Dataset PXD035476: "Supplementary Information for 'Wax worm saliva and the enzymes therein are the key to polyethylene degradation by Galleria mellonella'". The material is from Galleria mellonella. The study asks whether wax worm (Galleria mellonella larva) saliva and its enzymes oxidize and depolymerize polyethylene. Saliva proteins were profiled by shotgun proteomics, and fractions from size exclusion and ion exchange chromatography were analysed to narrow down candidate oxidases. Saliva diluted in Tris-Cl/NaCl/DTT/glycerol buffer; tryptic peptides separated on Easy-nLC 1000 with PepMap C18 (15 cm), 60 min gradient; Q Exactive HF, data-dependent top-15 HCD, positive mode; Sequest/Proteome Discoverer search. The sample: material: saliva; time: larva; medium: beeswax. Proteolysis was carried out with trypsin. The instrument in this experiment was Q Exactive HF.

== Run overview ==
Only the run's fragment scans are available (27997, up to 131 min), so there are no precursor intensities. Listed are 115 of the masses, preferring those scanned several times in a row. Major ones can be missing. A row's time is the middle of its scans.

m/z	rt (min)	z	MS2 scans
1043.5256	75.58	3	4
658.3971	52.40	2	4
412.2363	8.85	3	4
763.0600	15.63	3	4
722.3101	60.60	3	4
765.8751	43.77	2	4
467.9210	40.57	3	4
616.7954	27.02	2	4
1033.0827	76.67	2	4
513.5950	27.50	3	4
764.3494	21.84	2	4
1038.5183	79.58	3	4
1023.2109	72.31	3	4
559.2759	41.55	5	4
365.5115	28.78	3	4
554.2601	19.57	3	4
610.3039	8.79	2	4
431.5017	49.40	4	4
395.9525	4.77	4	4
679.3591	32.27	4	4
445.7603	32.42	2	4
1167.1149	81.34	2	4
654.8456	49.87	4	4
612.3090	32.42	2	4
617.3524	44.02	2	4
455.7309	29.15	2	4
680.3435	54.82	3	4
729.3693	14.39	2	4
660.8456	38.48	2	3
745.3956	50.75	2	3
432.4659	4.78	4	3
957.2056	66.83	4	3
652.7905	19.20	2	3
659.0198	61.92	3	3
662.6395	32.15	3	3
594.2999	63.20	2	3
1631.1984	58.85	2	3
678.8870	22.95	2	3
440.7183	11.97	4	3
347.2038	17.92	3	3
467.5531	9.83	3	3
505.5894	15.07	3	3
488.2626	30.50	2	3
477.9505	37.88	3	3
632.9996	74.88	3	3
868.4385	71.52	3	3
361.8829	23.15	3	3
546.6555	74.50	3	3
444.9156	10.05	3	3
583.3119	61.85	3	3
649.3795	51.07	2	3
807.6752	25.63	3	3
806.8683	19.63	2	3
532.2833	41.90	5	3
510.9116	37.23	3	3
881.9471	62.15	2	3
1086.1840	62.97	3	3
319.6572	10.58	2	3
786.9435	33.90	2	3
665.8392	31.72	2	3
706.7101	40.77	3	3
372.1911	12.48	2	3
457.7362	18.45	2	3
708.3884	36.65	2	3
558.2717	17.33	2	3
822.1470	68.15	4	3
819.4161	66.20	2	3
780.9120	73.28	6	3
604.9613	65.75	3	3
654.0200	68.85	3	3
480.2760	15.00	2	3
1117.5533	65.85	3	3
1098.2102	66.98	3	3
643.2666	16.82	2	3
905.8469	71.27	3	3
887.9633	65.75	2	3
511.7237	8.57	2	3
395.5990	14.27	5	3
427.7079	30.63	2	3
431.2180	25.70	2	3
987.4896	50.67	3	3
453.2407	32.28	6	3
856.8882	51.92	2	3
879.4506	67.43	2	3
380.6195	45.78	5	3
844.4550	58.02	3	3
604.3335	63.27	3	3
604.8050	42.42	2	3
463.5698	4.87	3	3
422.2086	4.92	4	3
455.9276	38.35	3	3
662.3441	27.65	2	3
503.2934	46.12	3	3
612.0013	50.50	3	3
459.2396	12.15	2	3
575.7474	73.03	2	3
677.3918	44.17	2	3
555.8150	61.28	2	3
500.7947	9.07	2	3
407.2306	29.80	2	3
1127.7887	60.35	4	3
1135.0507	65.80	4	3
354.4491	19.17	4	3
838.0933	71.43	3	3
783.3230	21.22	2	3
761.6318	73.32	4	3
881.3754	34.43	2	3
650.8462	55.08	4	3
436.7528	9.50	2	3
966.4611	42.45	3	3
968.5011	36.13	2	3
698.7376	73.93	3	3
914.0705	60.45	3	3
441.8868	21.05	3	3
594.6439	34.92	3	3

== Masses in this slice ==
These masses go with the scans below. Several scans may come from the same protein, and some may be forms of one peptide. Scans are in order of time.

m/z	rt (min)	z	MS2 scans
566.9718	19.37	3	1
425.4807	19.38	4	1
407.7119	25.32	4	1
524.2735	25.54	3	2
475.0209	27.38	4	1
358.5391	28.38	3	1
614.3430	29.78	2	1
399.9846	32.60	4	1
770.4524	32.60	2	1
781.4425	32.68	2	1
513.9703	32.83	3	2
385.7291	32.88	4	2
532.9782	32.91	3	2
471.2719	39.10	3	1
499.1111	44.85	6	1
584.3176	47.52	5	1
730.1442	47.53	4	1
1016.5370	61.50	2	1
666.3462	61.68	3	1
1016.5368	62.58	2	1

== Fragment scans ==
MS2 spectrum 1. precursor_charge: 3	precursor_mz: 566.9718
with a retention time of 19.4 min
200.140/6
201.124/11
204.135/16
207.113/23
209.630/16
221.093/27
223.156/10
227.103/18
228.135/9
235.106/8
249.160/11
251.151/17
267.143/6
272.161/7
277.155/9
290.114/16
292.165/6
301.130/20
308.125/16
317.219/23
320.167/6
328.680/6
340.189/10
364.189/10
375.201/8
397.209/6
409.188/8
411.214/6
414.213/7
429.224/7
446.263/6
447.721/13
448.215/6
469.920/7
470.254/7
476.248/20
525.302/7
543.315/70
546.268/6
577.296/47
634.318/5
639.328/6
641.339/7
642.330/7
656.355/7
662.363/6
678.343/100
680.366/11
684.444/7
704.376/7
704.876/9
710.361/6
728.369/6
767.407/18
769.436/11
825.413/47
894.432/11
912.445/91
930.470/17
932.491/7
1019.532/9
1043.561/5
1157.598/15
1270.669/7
Candidate peptides:
1. KYHLNIYSHPELGK - secure, 99%
Assigned peaks:
m/z 204.135: y2
m/z 317.219: y3
m/z 446.263: y4
m/z 543.315: y5
m/z 272.161: y5^2
m/z 680.366: y6
m/z 767.407: y7
m/z 930.470: y8
m/z 1043.561: y9
m/z 1157.598: y10
m/z 1270.669: y11
m/z 704.376: y12^2
m/z 469.920: y12^3
m/z 292.165: b2
m/z 429.224: b3
m/z 656.355: b5
m/z 328.680: b5^2
m/z 769.436: b6
m/z 932.491: b7
m/z 1019.532: b8
m/z 525.302: y5-H2O
m/z 662.363: y6-H2O
m/z 375.201: y7-H2O^2
m/z 411.214: b3-H2O
m/z 639.328: b5-NH3
m/z 320.167: b5-NH3^2
m/z 200.140: int(LN-CO)
m/z 223.156: int(HL-CO)
m/z 227.103: int(PE)
m/z 228.135: int(LN)
m/z 249.160: int(IY-CO)
m/z 251.151: int(HL)
m/z 277.155: int(IY)
m/z 301.130: int(YH)
m/z 340.189: int(PEL)
m/z 364.189: int(IYS)
m/z 397.209: int(PELG)
m/z 414.213: int(YHL)
m/z 470.254: y12^3 M+1
m/z 704.876: y12^2 M+1

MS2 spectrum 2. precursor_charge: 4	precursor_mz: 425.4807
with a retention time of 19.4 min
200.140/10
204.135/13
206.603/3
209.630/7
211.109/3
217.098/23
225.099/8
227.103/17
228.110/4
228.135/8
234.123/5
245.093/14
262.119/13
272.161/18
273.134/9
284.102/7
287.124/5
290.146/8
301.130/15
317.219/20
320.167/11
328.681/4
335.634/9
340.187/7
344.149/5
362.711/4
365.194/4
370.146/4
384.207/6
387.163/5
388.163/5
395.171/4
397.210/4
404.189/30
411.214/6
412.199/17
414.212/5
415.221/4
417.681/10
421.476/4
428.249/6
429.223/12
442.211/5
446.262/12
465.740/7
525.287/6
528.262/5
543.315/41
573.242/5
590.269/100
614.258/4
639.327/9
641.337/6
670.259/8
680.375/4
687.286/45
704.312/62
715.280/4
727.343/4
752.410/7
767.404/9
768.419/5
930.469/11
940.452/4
The same neutral mass as scan 1, in a different charge state and at about the same time. Shared peaks include scan 1's y2, y3, y4, y5, y5^2, y6, y7 and y8.
Candidate peptides:
1. KYHLNIYSHPELGK - secure, 99%
Assigned peaks:
m/z 204.135: y2
m/z 317.219: y3
m/z 446.262: y4
m/z 543.315: y5
m/z 272.161: y5^2
m/z 680.375: y6
m/z 767.404: y7
m/z 384.207: y7^2
m/z 930.469: y8
m/z 465.740: y8^2
m/z 429.223: b3
m/z 328.681: b5^2
m/z 428.249: y4-H2O
m/z 411.214: b3-H2O
m/z 412.199: b3-NH3
m/z 206.603: b3-NH3^2
m/z 525.287: b4-NH3
m/z 639.327: b5-NH3
m/z 320.167: b5-NH3^2
m/z 752.410: b6-NH3
m/z 340.187: int(PEL)
m/z 365.194: int(HLN)
m/z 388.163: int(YSH)
m/z 397.210: int(PELG)
m/z 414.212: int(YHL)
m/z 528.262: int(YHLN)

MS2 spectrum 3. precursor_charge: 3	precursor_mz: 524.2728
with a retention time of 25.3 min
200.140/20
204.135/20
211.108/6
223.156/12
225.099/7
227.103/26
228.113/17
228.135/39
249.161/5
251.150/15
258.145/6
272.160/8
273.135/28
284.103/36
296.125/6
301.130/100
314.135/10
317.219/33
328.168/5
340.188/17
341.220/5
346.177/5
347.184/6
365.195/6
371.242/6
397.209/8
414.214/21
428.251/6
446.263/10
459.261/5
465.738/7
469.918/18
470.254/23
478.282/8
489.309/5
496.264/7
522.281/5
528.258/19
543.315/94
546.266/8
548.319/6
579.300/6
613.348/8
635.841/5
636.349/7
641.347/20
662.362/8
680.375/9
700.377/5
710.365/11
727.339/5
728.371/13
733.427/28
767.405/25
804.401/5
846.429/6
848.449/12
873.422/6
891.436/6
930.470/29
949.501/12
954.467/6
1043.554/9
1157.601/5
Compared with scan 1, the neutral mass is about 128.10 Da lighter. The peaks in common include that scan's y5, y5^2, y6, y7, y8, y9, y10 and y12^3. Shifted by that mass: that scan's b3 to 301.130 (b2 here), b5 to 528.258 (b4 here), b6 to 641.347 (b5 here), b7 to 804.401 (b6 here), b8 to 891.436 (b7 here).
Candidate peptides:
1. YHLNIYSHPELGK - secure, 99%
Assigned peaks:
m/z 204.135: y2
m/z 317.219: y3
m/z 446.263: y4
m/z 543.315: y5
m/z 272.160: y5^2
m/z 680.375: y6
m/z 767.405: y7
m/z 930.470: y8
m/z 465.738: y8^2
m/z 1043.554: y9
m/z 522.281: y9^2
m/z 1157.601: y10
m/z 579.300: y10^2
m/z 635.841: y11^2
m/z 469.918: y12^3
m/z 301.130: b2
m/z 414.214: b3
m/z 528.258: b4
m/z 641.347: b5
m/z 804.401: b6
m/z 891.436: b7
m/z 428.251: y4-H2O
m/z 662.362: y6-H2O
m/z 873.422: b7-H2O
m/z 273.135: a2
m/z 613.348: a5
m/z 200.140: int(LN-CO)
m/z 223.156: int(HL-CO)
m/z 225.099: int(SH)
m/z 227.103: int(PE)
m/z 228.135: int(LN)
m/z 251.150: int(HL)
m/z 340.188: int(PEL)
m/z 341.220: int(LNI)
m/z 365.195: int(HLN)
m/z 397.209: int(PELG)
m/z 470.254: y12^3 M+1

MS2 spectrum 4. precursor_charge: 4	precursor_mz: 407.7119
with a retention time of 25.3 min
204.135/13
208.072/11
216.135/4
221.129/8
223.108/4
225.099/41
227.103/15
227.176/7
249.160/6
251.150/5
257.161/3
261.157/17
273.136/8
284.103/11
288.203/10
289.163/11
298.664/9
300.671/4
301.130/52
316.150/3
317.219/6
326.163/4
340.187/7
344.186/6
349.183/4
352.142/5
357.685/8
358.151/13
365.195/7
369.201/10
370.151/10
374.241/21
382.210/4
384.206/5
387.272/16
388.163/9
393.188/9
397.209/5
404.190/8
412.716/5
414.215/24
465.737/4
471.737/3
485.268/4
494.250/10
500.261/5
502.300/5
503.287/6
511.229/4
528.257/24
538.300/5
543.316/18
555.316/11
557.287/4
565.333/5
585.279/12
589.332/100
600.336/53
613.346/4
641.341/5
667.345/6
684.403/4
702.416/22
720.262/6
Compared with scan 3, the neutral mass is about 57.02 Da heavier. The peaks in common include scan 3's b2, b3, b4 and b5. Shifted by that mass, divided by the ion's charge: scan 3's y2 to 261.157, y3 to 374.241, y4 to 503.287, y5 to 600.336, y5^2 to 300.671.
Candidate peptides:
1. YHLNIYSHPELGK[Carbamidomethyl] - favoured, 65%
2. YHLNIYSHPE[Carbamidomethyl]LGK - outside chance, 5%
Too few site-determining ions to place the modification firmly.
Assigned peaks for the first candidate:
m/z 204.135: y1
m/z 261.157: y2
m/z 374.241: y3
m/z 503.287: y4
m/z 600.336: y5
m/z 300.671: y5^2
m/z 369.201: y6^2
m/z 412.716: y7^2
m/z 494.250: y8^2
m/z 301.130: b2
m/z 414.215: b3
m/z 528.257: b4
m/z 641.341: b5
m/z 485.268: y4-H2O
m/z 511.229: b4-NH3
m/z 273.136: a2
m/z 500.261: a4
m/z 613.346: a5
m/z 340.187: int(PEL)
m/z 365.195: int(HLN)
m/z 370.151: int(YSH-H2O)
m/z 388.163: int(YSH)
m/z 397.209: int(PELG)

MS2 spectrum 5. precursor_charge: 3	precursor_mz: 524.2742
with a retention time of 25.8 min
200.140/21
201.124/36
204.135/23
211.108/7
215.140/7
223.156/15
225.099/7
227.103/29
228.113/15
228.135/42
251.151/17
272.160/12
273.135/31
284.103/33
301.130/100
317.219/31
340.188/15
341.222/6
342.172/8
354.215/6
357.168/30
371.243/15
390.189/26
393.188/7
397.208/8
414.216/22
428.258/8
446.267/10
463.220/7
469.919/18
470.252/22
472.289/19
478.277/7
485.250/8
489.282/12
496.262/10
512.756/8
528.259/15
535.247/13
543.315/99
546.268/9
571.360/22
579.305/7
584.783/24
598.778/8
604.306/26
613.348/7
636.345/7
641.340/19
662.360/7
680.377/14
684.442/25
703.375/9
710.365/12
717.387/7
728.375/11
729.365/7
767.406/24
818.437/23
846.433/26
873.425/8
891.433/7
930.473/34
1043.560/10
Same precursor as scan 3. The peaks in common include scan 3's y5, y5^2, y6, y7, y8, y9, y10^2 and y12^3.
Candidate peptides:
1. YHLNIYSHPELGK - secure, 99%
Assigned peaks:
m/z 204.135: y2
m/z 317.219: y3
m/z 446.267: y4
m/z 543.315: y5
m/z 272.160: y5^2
m/z 680.377: y6
m/z 767.406: y7
m/z 930.473: y8
m/z 1043.560: y9
m/z 579.305: y10^2
m/z 469.919: y12^3
m/z 301.130: b2
m/z 414.216: b3
m/z 528.259: b4
m/z 641.340: b5
m/z 891.433: b7
m/z 428.258: y4-H2O
m/z 662.360: y6-H2O
m/z 873.425: b7-H2O
m/z 273.135: a2
m/z 613.348: a5
m/z 200.140: int(LN-CO)
m/z 223.156: int(HL-CO)
m/z 225.099: int(SH)
m/z 227.103: int(PE)
m/z 228.135: int(LN)
m/z 251.151: int(HL)
m/z 340.188: int(PEL)
m/z 341.222: int(LNI)
m/z 397.208: int(PELG)
m/z 478.277: int(HLNI)
m/z 470.252: y12^3 M+1

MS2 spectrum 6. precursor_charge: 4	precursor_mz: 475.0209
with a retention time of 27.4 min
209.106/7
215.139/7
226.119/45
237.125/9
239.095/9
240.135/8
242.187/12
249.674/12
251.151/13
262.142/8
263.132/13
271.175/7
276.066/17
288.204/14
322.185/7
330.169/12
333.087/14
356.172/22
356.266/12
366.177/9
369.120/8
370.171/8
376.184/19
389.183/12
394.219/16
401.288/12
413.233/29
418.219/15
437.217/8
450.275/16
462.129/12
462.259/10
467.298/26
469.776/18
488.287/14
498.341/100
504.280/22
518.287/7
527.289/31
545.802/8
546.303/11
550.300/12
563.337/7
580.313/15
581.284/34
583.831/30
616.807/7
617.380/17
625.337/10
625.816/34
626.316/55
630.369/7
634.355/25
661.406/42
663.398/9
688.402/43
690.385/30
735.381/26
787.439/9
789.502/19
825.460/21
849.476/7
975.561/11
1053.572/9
Candidate peptides:
1. KLPQYTLDLHAIKNDK - secure, 99%
Assigned peaks:
m/z 262.142: y2
m/z 376.184: y3
m/z 504.280: y4
m/z 688.402: y6
m/z 825.460: y7
m/z 413.233: y7^2
m/z 469.776: y8^2
m/z 1053.572: y9
m/z 527.289: y9^2
m/z 583.831: y10^2
m/z 634.355: y11^2
m/z 242.187: b2
m/z 467.298: b4
m/z 630.369: b5
m/z 518.287: y9-H2O^2
m/z 450.275: b4-NH3
m/z 322.185: int(LHA)
m/z 330.169: int(TLD)
m/z 366.177: int(DLH)
m/z 389.183: int(PQY)
m/z 437.217: int(DLHA)

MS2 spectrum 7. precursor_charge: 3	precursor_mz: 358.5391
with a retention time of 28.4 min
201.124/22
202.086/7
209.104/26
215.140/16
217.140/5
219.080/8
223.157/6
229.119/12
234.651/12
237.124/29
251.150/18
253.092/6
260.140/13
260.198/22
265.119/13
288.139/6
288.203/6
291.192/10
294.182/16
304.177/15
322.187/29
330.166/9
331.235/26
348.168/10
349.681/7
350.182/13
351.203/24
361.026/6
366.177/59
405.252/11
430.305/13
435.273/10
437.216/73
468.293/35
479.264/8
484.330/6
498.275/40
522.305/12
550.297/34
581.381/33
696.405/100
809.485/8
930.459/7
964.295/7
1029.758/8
Candidate peptides:
1. YTLDLHAIK - secure, 99%
Assigned peaks:
m/z 260.198: y2
m/z 331.235: y3
m/z 468.293: y4
m/z 234.651: y4^2
m/z 581.381: y5
m/z 291.192: y5^2
m/z 696.405: y6
m/z 809.485: y7
m/z 405.252: y7^2
m/z 265.119: b2
m/z 237.124: a2
m/z 322.187: int(LHA)
m/z 330.166: int(TLD)
m/z 366.177: int(DLH)
m/z 435.273: int(LHAI)
m/z 437.216: int(DLHA)
m/z 479.264: int(LDLH)

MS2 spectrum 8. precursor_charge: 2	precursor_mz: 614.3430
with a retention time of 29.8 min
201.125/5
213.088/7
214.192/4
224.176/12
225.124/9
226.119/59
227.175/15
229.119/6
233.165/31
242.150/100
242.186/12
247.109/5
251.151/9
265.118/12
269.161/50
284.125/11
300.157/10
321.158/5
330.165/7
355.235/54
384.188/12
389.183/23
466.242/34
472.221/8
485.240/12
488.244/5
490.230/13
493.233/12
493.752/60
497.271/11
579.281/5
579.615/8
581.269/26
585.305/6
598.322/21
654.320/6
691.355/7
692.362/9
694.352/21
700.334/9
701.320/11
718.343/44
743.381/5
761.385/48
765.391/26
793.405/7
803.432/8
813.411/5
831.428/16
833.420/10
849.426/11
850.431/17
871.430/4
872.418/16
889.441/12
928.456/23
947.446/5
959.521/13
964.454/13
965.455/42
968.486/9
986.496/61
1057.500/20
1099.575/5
Candidate peptides:
1. KLPQYTLDLH - secure, 99%
Assigned peaks:
m/z 269.161: y2
m/z 384.188: y3
m/z 497.271: y4
m/z 598.322: y5
m/z 761.385: y6
m/z 889.441: y7
m/z 986.496: y8
m/z 493.752: y8^2
m/z 1099.575: y9
m/z 242.186: b2
m/z 959.521: b8
m/z 251.151: y2-H2O
m/z 743.381: y6-H2O
m/z 871.430: y7-H2O
m/z 872.418: y7-NH3
m/z 968.486: y8-H2O
m/z 485.240: y8-NH3^2
m/z 224.176: b2-H2O
m/z 214.192: a2
m/z 330.165: int(TLD)
m/z 389.183: int(PQY)
m/z 490.230: int(PQYT)
m/z 493.233: int(YTLD)
m/z 718.343: int(PQYTLD)

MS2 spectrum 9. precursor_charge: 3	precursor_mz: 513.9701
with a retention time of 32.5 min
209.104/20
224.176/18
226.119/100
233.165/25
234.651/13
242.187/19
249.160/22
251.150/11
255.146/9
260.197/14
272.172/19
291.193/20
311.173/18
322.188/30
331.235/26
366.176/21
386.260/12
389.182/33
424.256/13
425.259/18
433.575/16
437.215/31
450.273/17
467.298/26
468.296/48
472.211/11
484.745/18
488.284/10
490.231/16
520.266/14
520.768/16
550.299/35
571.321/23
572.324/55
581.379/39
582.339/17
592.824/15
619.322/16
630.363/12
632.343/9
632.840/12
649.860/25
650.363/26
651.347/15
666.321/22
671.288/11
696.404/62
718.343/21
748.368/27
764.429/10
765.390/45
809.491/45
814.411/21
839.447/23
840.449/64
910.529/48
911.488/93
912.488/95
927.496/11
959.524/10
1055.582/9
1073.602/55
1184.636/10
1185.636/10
Compared with scan 8, this peptide measures about 312.22 Da heavier. Shared peaks include that scan's b2 and b8. Shifted by that mass, divided by the ion's charge: that scan's y2 to 581.379 (y5 here), y3 to 696.404 (y6 here), y4 to 809.491 (y7 here), y6 to 1073.602 (y9 here), y8^2 to 649.860 (y11^2 here).
Candidate peptides:
1. KLPQYTLDLHAIK - secure, 99%
Assigned peaks:
m/z 260.197: y2
m/z 331.235: y3
m/z 468.296: y4
m/z 234.651: y4^2
m/z 581.379: y5
m/z 291.193: y5^2
m/z 696.404: y6
m/z 809.491: y7
m/z 1073.602: y9
m/z 649.860: y11^2
m/z 433.575: y11^3
m/z 242.187: b2
m/z 467.298: b4
m/z 630.363: b5
m/z 959.524: b8
m/z 1184.636: y10-NH3
m/z 592.824: y10-NH3^2
m/z 224.176: b2-H2O
m/z 450.273: b4-NH3
m/z 1055.582: b9-NH3
m/z 632.343: b11-NH3^2
m/z 322.188: int(LHA)
m/z 366.176: int(DLH)
m/z 389.182: int(PQY)
m/z 437.215: int(DLHA)
m/z 490.231: int(PQYT)
m/z 718.343: int(PQYTLD)
m/z 632.840: b11-NH3^2 M+1
m/z 650.363: y11^2 M+1
m/z 1185.636: y10-NH3 M+1

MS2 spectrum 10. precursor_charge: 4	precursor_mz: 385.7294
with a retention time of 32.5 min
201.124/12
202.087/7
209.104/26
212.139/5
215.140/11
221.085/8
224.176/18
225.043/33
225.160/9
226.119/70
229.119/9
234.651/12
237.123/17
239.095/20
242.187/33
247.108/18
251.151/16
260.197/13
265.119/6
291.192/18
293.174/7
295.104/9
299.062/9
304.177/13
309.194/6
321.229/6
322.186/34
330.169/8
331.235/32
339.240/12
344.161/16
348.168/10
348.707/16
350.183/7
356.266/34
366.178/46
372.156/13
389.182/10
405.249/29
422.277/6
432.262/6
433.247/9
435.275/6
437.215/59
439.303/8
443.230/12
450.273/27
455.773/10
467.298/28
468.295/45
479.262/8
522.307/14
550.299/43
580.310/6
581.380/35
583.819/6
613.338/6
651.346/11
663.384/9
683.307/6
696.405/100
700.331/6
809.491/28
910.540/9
Same neutral mass as scan 9, at another charge and at about the same time. Recurring here: that scan's y2, y3, y4, y4^2, y5, y5^2, y6 and y7.
Candidate peptides:
1. KLPQYTLDLHAIK - secure, 99%
Assigned peaks:
m/z 260.197: y2
m/z 331.235: y3
m/z 468.295: y4
m/z 234.651: y4^2
m/z 581.380: y5
m/z 291.192: y5^2
m/z 696.405: y6
m/z 348.707: y6^2
m/z 809.491: y7
m/z 405.249: y7^2
m/z 910.540: y8
m/z 455.773: y8^2
m/z 242.187: b2
m/z 339.240: b3
m/z 467.298: b4
m/z 224.176: b2-H2O
m/z 225.160: b2-NH3
m/z 321.229: b3-H2O
m/z 450.273: b4-NH3
m/z 613.338: b5-NH3
m/z 439.303: a4
m/z 201.124: int(LD-CO)
m/z 209.104: int(HA)
m/z 215.140: int(TL)
m/z 226.119: int(PQ)
m/z 229.119: int(LD)
m/z 237.123: int(YT-CO)
m/z 247.108: int(YT-H2O)
m/z 251.151: int(LH)
m/z 265.119: int(YT)
m/z 322.186: int(LHA)
m/z 330.169: int(TLD)
m/z 366.178: int(DLH)
m/z 389.182: int(PQY)
m/z 435.275: int(LHAI)
m/z 437.215: int(DLHA)
m/z 479.262: int(LDLH)

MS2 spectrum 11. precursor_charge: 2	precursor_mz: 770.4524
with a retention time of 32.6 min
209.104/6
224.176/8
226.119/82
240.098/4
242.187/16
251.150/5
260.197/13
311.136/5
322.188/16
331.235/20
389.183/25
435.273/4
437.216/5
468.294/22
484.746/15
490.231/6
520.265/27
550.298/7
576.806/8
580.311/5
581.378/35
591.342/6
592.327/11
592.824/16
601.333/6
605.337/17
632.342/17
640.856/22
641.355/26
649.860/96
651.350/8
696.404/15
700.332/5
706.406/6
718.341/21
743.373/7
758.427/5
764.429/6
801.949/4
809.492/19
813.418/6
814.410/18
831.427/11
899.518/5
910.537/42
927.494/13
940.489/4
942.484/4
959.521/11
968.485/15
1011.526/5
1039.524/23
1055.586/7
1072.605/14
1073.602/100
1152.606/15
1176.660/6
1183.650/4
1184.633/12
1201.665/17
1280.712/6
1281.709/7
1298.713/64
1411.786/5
The same neutral mass as scan 10, at another charge and at about the same time. Recurring here: scan 10's b2, y2, y3, y4, y5, y6, y7 and y8.
Candidate peptides:
1. KLPQYTLDLHAIK - secure, 99%
Assigned peaks:
m/z 260.197: y2
m/z 331.235: y3
m/z 468.294: y4
m/z 581.378: y5
m/z 696.404: y6
m/z 809.492: y7
m/z 910.537: y8
m/z 1073.602: y9
m/z 1201.665: y10
m/z 601.333: y10^2
m/z 1298.713: y11
m/z 649.860: y11^2
m/z 1411.786: y12
m/z 706.406: y12^2
m/z 242.187: b2
m/z 959.521: b8
m/z 1072.605: b9
m/z 605.337: b10^2
m/z 1280.712: b11
m/z 640.856: b11^2
m/z 1183.650: y10-H2O
m/z 1184.633: y10-NH3
m/z 592.327: y10-H2O^2
m/z 592.824: y10-NH3^2
m/z 224.176: b2-H2O
m/z 1055.586: b9-NH3
m/z 632.342: b11-NH3^2
m/z 209.104: int(HA)
m/z 226.119: int(PQ)
m/z 251.150: int(LH)
m/z 322.188: int(LHA)
m/z 389.183: int(PQY)
m/z 435.273: int(LHAI)
m/z 437.216: int(DLHA)
m/z 490.231: int(PQYT)
m/z 718.341: int(PQYTLD)
m/z 641.355: b11^2 M+1
m/z 1281.709: b11 M+1

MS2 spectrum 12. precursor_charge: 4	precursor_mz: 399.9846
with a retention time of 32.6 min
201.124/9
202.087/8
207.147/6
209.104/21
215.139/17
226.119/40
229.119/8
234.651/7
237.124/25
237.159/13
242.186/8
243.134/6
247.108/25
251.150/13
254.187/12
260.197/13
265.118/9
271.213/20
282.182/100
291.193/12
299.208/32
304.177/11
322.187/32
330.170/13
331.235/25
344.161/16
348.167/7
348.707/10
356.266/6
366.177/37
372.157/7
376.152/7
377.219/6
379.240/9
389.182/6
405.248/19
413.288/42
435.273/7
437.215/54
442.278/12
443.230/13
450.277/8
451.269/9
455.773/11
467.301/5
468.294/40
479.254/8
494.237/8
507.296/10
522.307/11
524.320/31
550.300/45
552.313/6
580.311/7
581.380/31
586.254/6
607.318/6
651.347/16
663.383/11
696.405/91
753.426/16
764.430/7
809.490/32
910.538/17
Candidate peptides:
1. [Carbamidomethyl]-KLPQYTLDLHAIK - uncertain, 45%
2. K[Carbamidomethyl]LPQYTLDLHAIK - outside chance, 25%
Too few site-determining ions to place the modification firmly.
Assigned peaks for the first candidate:
m/z 260.197: y2
m/z 331.235: y3
m/z 468.294: y4
m/z 234.651: y4^2
m/z 581.380: y5
m/z 291.193: y5^2
m/z 696.405: y6
m/z 348.707: y6^2
m/z 809.490: y7
m/z 405.248: y7^2
m/z 910.538: y8
m/z 455.773: y8^2
m/z 299.208: b2
m/z 524.320: b4
m/z 242.186: y2-H2O
m/z 282.182: b2-NH3
m/z 507.296: b4-NH3
m/z 271.213: a2
m/z 201.124: int(LD-CO)
m/z 209.104: int(HA)
m/z 215.139: int(TL)
m/z 226.119: int(PQ)
m/z 229.119: int(LD)
m/z 237.124: int(YT-CO)
m/z 247.108: int(YT-H2O)
m/z 251.150: int(LH)
m/z 265.118: int(YT)
m/z 322.187: int(LHA)
m/z 366.177: int(DLH)
m/z 389.182: int(PQY)
m/z 435.273: int(LHAI)
m/z 437.215: int(DLHA)

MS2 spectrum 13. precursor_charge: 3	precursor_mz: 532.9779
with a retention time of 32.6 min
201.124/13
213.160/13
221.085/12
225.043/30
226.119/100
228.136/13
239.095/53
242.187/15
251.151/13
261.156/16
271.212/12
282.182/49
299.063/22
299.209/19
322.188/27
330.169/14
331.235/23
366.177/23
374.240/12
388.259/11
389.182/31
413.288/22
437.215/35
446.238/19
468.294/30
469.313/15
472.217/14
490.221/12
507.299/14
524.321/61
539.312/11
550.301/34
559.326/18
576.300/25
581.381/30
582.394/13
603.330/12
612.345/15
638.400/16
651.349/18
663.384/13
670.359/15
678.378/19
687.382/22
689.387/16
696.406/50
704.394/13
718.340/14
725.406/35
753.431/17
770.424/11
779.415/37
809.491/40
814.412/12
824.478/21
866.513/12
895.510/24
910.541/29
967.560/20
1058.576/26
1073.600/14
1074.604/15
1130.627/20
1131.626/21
Against scan 11, this peptide measures about 57.02 Da heavier. Recurring here: scan 11's y3, y4, y5, y6, y7, y8 and y9. Moved by the same mass: scan 11's b2 to 299.209.
Candidate peptides:
1. [Carbamidomethyl]-KLPQYTLDLHAIK - uncertain, 50%
2. K[Carbamidomethyl]LPQYTLDLHAIK - outside chance, 20%
Too few site-determining ions to place the modification firmly.
Assigned peaks for the first candidate:
m/z 331.235: y3
m/z 468.294: y4
m/z 581.381: y5
m/z 696.406: y6
m/z 809.491: y7
m/z 910.541: y8
m/z 1073.600: y9
m/z 299.209: b2
m/z 524.321: b4
m/z 687.382: b5
m/z 242.187: y2-H2O
m/z 282.182: b2-NH3
m/z 507.299: b4-NH3
m/z 670.359: b5-NH3
m/z 770.424: b6-H2O
m/z 271.212: a2
m/z 322.188: int(LHA)
m/z 330.169: int(TLD)
m/z 366.177: int(DLH)
m/z 389.182: int(PQY)
m/z 437.215: int(DLHA)
m/z 718.340: int(PQYTLD)
m/z 1074.604: y9 M+1

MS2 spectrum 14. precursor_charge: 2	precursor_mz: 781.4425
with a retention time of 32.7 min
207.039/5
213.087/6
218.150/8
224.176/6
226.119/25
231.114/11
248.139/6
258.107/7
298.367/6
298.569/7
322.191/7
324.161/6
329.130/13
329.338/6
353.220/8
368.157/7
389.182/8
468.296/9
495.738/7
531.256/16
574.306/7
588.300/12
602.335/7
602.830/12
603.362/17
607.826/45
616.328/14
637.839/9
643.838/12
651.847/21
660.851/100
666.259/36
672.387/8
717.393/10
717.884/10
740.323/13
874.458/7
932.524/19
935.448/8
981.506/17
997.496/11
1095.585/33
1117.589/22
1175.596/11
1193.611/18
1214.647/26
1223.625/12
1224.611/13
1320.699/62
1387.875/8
Relative to scan 11, this peptide measures about 21.98 Da heavier. Recurring here: scan 11's y4. Shifted by that mass, divided by the ion's charge: that scan's b8 to 981.506, b10^2 to 616.328, b11^2 to 651.847, y8 to 932.524, y9 to 1095.585.
Candidate peptides:
1. KLPQYTLDLHAIK with a sodium ion in place of a proton (+21.982 Da); the site is not settled - probable, 90%
Assigned peaks:
m/z 468.296: y4
m/z 932.524: y8
m/z 1095.585: y9
m/z 1320.699: y11
m/z 660.851: y11^2
m/z 717.393: y12^2
m/z 981.506: b8
m/z 616.328: b10^2
m/z 651.847: b11^2
m/z 224.176: b2-H2O
m/z 322.191: int(LHA)
m/z 389.182: int(PQY)
m/z 740.323: int(PQYTLD[Cation:Na])

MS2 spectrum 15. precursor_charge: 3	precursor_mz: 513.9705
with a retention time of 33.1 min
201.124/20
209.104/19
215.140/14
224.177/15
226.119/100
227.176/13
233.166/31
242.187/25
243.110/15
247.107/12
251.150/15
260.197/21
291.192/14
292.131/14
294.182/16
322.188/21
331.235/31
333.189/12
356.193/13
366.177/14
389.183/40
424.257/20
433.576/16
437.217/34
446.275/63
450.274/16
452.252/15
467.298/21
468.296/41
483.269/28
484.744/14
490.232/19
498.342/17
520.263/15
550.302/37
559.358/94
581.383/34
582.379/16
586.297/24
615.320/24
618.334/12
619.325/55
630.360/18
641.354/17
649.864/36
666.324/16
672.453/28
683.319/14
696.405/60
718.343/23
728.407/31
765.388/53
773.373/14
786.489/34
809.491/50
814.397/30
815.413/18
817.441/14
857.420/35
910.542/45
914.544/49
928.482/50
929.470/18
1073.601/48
The same neutral mass as scan 11, at another charge. Shared peaks include scan 11's y3, y4, y5, y6, y7, y8, y9 and y11^2.
Candidate peptides:
1. KLPQYTLDLHAIK - secure, 99%
Assigned peaks:
m/z 260.197: y2
m/z 331.235: y3
m/z 468.296: y4
m/z 581.383: y5
m/z 291.192: y5^2
m/z 696.405: y6
m/z 809.491: y7
m/z 910.542: y8
m/z 1073.601: y9
m/z 649.864: y11^2
m/z 433.576: y11^3
m/z 242.187: b2
m/z 467.298: b4
m/z 630.360: b5
m/z 641.354: y11-NH3^2
m/z 224.177: b2-H2O
m/z 450.274: b4-NH3
m/z 322.188: int(LHA)
m/z 366.177: int(DLH)
m/z 389.183: int(PQY)
m/z 437.217: int(DLHA)
m/z 490.232: int(PQYT)
m/z 718.343: int(PQYTLD)

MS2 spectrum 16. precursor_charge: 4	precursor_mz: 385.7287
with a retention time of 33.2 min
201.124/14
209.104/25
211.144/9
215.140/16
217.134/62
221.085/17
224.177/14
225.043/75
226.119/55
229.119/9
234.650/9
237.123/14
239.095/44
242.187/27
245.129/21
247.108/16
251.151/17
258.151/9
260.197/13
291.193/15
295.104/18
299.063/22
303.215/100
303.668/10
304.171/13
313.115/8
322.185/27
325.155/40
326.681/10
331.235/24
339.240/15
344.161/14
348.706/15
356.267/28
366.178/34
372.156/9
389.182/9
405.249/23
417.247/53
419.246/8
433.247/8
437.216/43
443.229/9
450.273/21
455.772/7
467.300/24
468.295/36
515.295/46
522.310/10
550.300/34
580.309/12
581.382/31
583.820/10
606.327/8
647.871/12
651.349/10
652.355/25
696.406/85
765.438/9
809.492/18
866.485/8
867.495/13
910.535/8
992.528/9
Same neutral mass as scan 9, at another charge. The peaks in common include that scan's y2, y3, y4, y4^2, y5, y5^2, y6 and y7.
Candidate peptides:
1. KLPQYTLDLHAIK - secure, 99%
Assigned peaks:
m/z 260.197: y2
m/z 331.235: y3
m/z 468.295: y4
m/z 234.650: y4^2
m/z 581.382: y5
m/z 291.193: y5^2
m/z 696.406: y6
m/z 348.706: y6^2
m/z 809.492: y7
m/z 405.249: y7^2
m/z 910.535: y8
m/z 455.772: y8^2
m/z 242.187: b2
m/z 339.240: b3
m/z 467.300: b4
m/z 224.177: b2-H2O
m/z 450.273: b4-NH3
m/z 366.178: int(DLH)
m/z 389.182: int(PQY)
m/z 437.216: int(DLHA)
Further peaks fit a co-eluting peptide: GLPFPIKGEITIHPDKR, charge 5, m/z 384.43; its peaks: y2 303.215, y4 515.295, y5 652.355, y6 765.438, y7 866.485

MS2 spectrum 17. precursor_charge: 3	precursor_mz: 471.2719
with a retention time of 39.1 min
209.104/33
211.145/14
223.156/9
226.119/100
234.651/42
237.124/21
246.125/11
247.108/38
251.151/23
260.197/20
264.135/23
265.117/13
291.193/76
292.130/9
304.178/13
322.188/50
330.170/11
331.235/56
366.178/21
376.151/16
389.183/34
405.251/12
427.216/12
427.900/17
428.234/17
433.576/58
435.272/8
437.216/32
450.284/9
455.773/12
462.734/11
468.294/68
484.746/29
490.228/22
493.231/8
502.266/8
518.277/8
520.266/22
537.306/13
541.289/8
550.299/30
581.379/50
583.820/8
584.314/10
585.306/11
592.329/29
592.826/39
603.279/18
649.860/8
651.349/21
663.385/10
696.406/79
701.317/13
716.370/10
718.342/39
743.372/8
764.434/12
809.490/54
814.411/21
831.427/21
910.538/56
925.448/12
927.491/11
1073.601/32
Relative to scan 16, the neutral mass is about 128.09 Da lighter. Shared peaks include scan 16's y4^2, y5, y5^2, y6, y7, y7^2, y8 and y8^2. Shifted by that mass: that scan's b3 to 211.145 (b2 here).
Candidate peptides:
1. LPQYTLDLHAIK - secure, 99%
Assigned peaks:
m/z 260.197: y2
m/z 331.235: y3
m/z 468.294: y4
m/z 234.651: y4^2
m/z 581.379: y5
m/z 291.193: y5^2
m/z 696.406: y6
m/z 809.490: y7
m/z 405.251: y7^2
m/z 910.538: y8
m/z 455.773: y8^2
m/z 1073.601: y9
m/z 537.306: y9^2
m/z 649.860: y11^2
m/z 433.576: y11^3
m/z 211.145: b2
m/z 502.266: b4
m/z 831.427: b7
m/z 541.289: b9^2
m/z 450.284: y4-H2O
m/z 592.329: y10-H2O^2
m/z 592.826: y10-NH3^2
m/z 585.306: b5-H2O
m/z 927.491: b8-NH3
m/z 209.104: int(HA)
m/z 223.156: int(LH-CO)
m/z 226.119: int(PQ)
m/z 237.124: int(YT-CO)
m/z 247.108: int(YT-H2O)
m/z 251.151: int(LH)
m/z 264.135: int(QY-CO)
m/z 265.117: int(YT)
m/z 292.130: int(QY)
m/z 322.188: int(LHA)
m/z 366.178: int(DLH)
m/z 389.183: int(PQY)
m/z 435.272: int(LHAI)
m/z 437.216: int(DLHA)
m/z 490.228: int(PQYT)
m/z 493.231: int(YTLD)
m/z 718.342: int(PQYTLD)

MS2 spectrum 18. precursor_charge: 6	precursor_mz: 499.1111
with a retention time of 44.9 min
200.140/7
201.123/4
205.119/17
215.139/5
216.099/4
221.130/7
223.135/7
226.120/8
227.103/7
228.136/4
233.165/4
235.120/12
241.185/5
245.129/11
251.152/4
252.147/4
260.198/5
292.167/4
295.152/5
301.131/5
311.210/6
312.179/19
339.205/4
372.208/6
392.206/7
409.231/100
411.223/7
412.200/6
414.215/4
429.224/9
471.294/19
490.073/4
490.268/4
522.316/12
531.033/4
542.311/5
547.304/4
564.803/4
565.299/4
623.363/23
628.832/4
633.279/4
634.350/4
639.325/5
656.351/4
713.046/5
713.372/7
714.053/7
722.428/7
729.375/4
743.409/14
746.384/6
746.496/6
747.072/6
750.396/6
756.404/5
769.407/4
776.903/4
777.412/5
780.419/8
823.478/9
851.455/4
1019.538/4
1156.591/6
Candidate peptides:
1. KYHLNIYSHPELGKFPAGITVTLPHR isolated at M+1 - secure, 99%
Assigned peaks:
m/z 312.179: y2
m/z 409.231: y3
m/z 205.119: y3^2
m/z 522.316: y4
m/z 623.363: y5
m/z 722.428: y6
m/z 823.478: y7
m/z 292.167: b2
m/z 429.224: b3
m/z 542.311: b4
m/z 656.351: b5
m/z 1019.538: b8
m/z 1156.591: b9
m/z 776.903: b13^2
m/z 756.404: b20^3
m/z 295.152: y2-NH3
m/z 392.206: y3-NH3
m/z 412.200: b3-NH3
m/z 639.325: b5-NH3
m/z 200.140: int(LN-CO)
m/z 201.123: int(TV)
m/z 215.139: int(IT)
m/z 226.120: int(PAG)
m/z 227.103: int(PE)
m/z 228.136: int(LN)
m/z 235.120: int(HP)
m/z 245.129: int(FP)
m/z 251.152: int(HL)
m/z 301.131: int(YH)
m/z 339.205: int(PAGI)
m/z 414.215: int(YHL)

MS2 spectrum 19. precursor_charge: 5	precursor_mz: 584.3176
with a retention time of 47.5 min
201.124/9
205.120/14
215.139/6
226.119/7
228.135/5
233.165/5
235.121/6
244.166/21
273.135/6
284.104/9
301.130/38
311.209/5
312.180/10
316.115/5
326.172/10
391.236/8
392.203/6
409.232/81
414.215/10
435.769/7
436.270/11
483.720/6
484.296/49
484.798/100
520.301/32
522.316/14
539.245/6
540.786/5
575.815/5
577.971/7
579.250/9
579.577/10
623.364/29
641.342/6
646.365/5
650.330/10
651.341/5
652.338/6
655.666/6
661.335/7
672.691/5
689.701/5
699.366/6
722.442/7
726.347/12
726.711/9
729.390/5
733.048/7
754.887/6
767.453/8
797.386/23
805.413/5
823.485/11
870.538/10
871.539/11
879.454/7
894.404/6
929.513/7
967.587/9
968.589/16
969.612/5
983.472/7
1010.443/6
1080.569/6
Candidate peptides:
1. YHLNIYSHPELGK[Carbamidomethyl]FPAGITVTLPHR - outside chance, 20%
2. YHLNIYSH[Carbamidomethyl]PELGKFPAGITVTLPHR - outside chance, 10%
3. YHLNIYSHPE[Carbamidomethyl]LGKFPAGITVTLPHR - outside chance, 5%
Too few site-determining ions to place the modification firmly.
Assigned peaks for the first candidate:
m/z 312.180: y2
m/z 409.232: y3
m/z 205.120: y3^2
m/z 522.316: y4
m/z 623.364: y5
m/z 823.485: y7
m/z 301.130: b2
m/z 414.215: b3
m/z 641.342: b5
m/z 805.413: b13^2
m/z 661.335: b17^3
m/z 392.203: y3-NH3
m/z 646.365: y12-NH3^2
m/z 273.135: a2
m/z 226.119: int(PAG)
m/z 729.390: int(PELGK[Carbamidomethyl]F)

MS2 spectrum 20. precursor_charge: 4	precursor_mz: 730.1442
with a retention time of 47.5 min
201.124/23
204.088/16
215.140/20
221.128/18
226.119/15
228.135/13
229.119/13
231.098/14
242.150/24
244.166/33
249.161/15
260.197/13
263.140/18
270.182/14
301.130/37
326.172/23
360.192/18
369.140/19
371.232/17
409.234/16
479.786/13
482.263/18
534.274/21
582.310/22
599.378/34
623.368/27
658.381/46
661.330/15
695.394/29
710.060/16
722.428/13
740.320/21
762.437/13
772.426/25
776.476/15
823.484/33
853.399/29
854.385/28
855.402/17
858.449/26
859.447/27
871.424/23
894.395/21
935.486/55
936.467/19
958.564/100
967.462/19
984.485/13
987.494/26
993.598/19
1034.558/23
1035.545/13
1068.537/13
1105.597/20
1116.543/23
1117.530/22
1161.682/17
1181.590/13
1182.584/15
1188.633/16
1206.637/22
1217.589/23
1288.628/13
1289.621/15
Candidate peptides:
1. YHLNIYSHPELGK[Carbamidomethyl]FPAGITVTLPHR - outside chance, 20%
2. YHLNIYSH[Carbamidomethyl]PELGKFPAGITVTLPHR - outside chance, 10%
3. YHLNIYSHPE[Carbamidomethyl]LGKFPAGITVTLPHR - outside chance, 5%
Too few site-determining ions to place the modification firmly.
Assigned peaks for the first candidate:
m/z 409.234: y3
m/z 623.368: y5
m/z 722.428: y6
m/z 823.484: y7
m/z 993.598: y9
m/z 1161.682: y11
m/z 301.130: b2
m/z 661.330: b17^3

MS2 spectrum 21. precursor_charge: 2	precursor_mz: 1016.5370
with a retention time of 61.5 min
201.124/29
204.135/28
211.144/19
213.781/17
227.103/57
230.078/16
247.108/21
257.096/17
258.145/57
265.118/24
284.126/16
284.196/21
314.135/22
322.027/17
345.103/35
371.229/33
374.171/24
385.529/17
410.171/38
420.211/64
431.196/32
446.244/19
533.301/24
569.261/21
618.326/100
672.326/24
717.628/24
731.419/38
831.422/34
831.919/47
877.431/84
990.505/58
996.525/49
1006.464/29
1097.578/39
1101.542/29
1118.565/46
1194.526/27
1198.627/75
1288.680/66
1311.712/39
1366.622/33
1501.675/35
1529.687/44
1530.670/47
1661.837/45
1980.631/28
Candidate peptides:
1. LGISPEFGLQITNEISEK[Carbamidomethyl] - outside chance, 30%
2. LGISPEFGLQITNEISE[Carbamidomethyl]K - outside chance, 10%
Too few site-determining ions to place the modification firmly.
Assigned peaks for the first candidate:
m/z 204.135: y1
m/z 420.211: y3
m/z 533.301: y4
m/z 877.431: y7
m/z 990.505: y8
m/z 1118.565: y9
m/z 1288.680: y11
m/z 1661.837: y14
m/z 831.422: y14^2
m/z 284.196: b3
m/z 371.229: b4
m/z 1101.542: y9-NH3
m/z 258.145: int(GIS)
m/z 314.135: int(SPE)
m/z 374.171: int(PEF)
m/z 831.919: y14^2 M+1

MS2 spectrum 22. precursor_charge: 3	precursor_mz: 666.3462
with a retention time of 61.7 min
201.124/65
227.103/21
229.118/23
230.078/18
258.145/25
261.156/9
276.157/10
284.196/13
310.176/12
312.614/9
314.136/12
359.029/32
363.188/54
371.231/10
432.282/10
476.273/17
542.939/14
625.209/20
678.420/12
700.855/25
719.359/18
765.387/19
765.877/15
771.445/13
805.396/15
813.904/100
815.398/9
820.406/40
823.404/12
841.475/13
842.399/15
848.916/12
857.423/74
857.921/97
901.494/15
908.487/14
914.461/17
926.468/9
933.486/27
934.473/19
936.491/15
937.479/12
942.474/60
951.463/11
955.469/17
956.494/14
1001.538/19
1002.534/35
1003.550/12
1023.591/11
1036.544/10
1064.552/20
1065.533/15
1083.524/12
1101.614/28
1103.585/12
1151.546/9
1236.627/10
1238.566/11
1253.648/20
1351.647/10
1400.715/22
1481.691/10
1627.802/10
Candidate peptides: not identified

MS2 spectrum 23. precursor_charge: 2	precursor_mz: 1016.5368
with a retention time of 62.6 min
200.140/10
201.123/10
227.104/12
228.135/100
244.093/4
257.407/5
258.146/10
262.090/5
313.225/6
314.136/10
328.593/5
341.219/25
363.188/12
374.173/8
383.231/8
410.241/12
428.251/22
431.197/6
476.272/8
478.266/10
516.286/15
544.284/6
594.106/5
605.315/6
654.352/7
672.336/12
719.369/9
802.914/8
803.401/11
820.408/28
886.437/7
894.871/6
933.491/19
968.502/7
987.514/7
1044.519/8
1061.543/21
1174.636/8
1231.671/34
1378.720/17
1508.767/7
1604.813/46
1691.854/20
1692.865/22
Candidate peptides:
1. [Carbamidomethyl]-LGISPEFGLQITNEISEK - favoured, 70%
Assigned peaks:
m/z 363.188: y3
m/z 476.272: y4
m/z 605.315: y5
m/z 820.408: y7
m/z 933.491: y8
m/z 1061.543: y9
m/z 1174.636: y10
m/z 1378.720: y12
m/z 1604.813: y14
m/z 802.914: y14^2
m/z 1691.854: y15
m/z 228.135: b2
m/z 341.219: b3
m/z 428.251: b4
m/z 654.352: b6
m/z 258.146: y2-H2O
m/z 1044.519: y9-NH3
m/z 410.241: b4-H2O
m/z 200.140: a2
m/z 313.225: a3
m/z 201.123: int(IS)
m/z 227.104: int(PE)
m/z 244.093: int(NE)
m/z 314.136: int(SPE)
m/z 374.173: int(PEF)
m/z 431.197: int(PEFG)
m/z 672.336: int(PEFGLQ)
m/z 1692.865: y15 M+1

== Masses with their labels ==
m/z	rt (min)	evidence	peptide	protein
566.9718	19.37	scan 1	KYHLNIYSHPELGK	Apolipophorin isoform X1 (A0A6J1X726)
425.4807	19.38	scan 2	KYHLNIYSHPELGK	Apolipophorin isoform X1 (A0A6J1X726)
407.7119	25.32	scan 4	YHLNIYSHPELGK[Carbamidomethyl] (uncertain)	Apolipophorin isoform X1 (A0A6J1X726), if the peptide is right
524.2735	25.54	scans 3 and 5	YHLNIYSHPELGK	Apolipophorin isoform X1 (A0A6J1X726)
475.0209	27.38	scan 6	KLPQYTLDLHAIKNDK	Apolipophorin isoform X1 (A0A6J1X726)
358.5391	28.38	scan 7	YTLDLHAIK	Apolipophorin isoform X1 (A0A6J1X726)
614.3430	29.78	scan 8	KLPQYTLDLH	Apolipophorin isoform X1 (A0A6J1X726)
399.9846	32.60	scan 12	[Carbamidomethyl]-KLPQYTLDLHAIK (only a guess)	Apolipophorin isoform X1 (A0A6J1X726), if the peptide is right
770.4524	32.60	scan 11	KLPQYTLDLHAIK	Apolipophorin isoform X1 (A0A6J1X726)
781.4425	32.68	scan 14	KLPQYTLDLHAIK plus a sodium ion in place of a proton (+21.982 Da), site not determined	Apolipophorin isoform X1 (A0A6J1X726)
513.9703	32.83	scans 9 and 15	KLPQYTLDLHAIK	Apolipophorin isoform X1 (A0A6J1X726)
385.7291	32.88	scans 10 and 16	KLPQYTLDLHAIK	Apolipophorin isoform X1 (A0A6J1X726)
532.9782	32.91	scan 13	[Carbamidomethyl]-KLPQYTLDLHAIK (uncertain)	Apolipophorin isoform X1 (A0A6J1X726), if the peptide is right
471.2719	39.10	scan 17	LPQYTLDLHAIK	Apolipophorin isoform X1 (A0A6J1X726)
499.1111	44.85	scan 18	KYHLNIYSHPELGKFPAGITVTLPHR isolated at M+1	Apolipophorin isoform X1 (A0A6J1X726)
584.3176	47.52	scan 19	YHLNIYSHPELGK[Carbamidomethyl]FPAGITVTLPHR (only a guess)	Apolipophorin isoform X1 (A0A6J1X726), if the peptide is right
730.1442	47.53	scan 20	YHLNIYSHPELGK[Carbamidomethyl]FPAGITVTLPHR (only a guess)	Apolipophorin isoform X1 (A0A6J1X726), if the peptide is right
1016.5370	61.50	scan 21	LGISPEFGLQITNEISEK[Carbamidomethyl] (only a guess)	Apolipophorin isoform X1 (A0A6J1X726), if the peptide is right
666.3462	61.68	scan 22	unknown	-
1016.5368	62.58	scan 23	[Carbamidomethyl]-LGISPEFGLQITNEISEK (uncertain)	Apolipophorin isoform X1 (A0A6J1X726), if the peptide is right

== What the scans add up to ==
- Scans 1, 2, 3, 5, 6, 7, 8, 9, 10, 11, 14, 15, 16, 17 and 18: 8 peptides of Apolipophorin isoform X1 (LOC113521068, A0A6J1X726). These scans cover residues 2106-2147 of its 3305 residues. Scans 4, 12, 13, 19, 20, 21 and 23 may belong here too.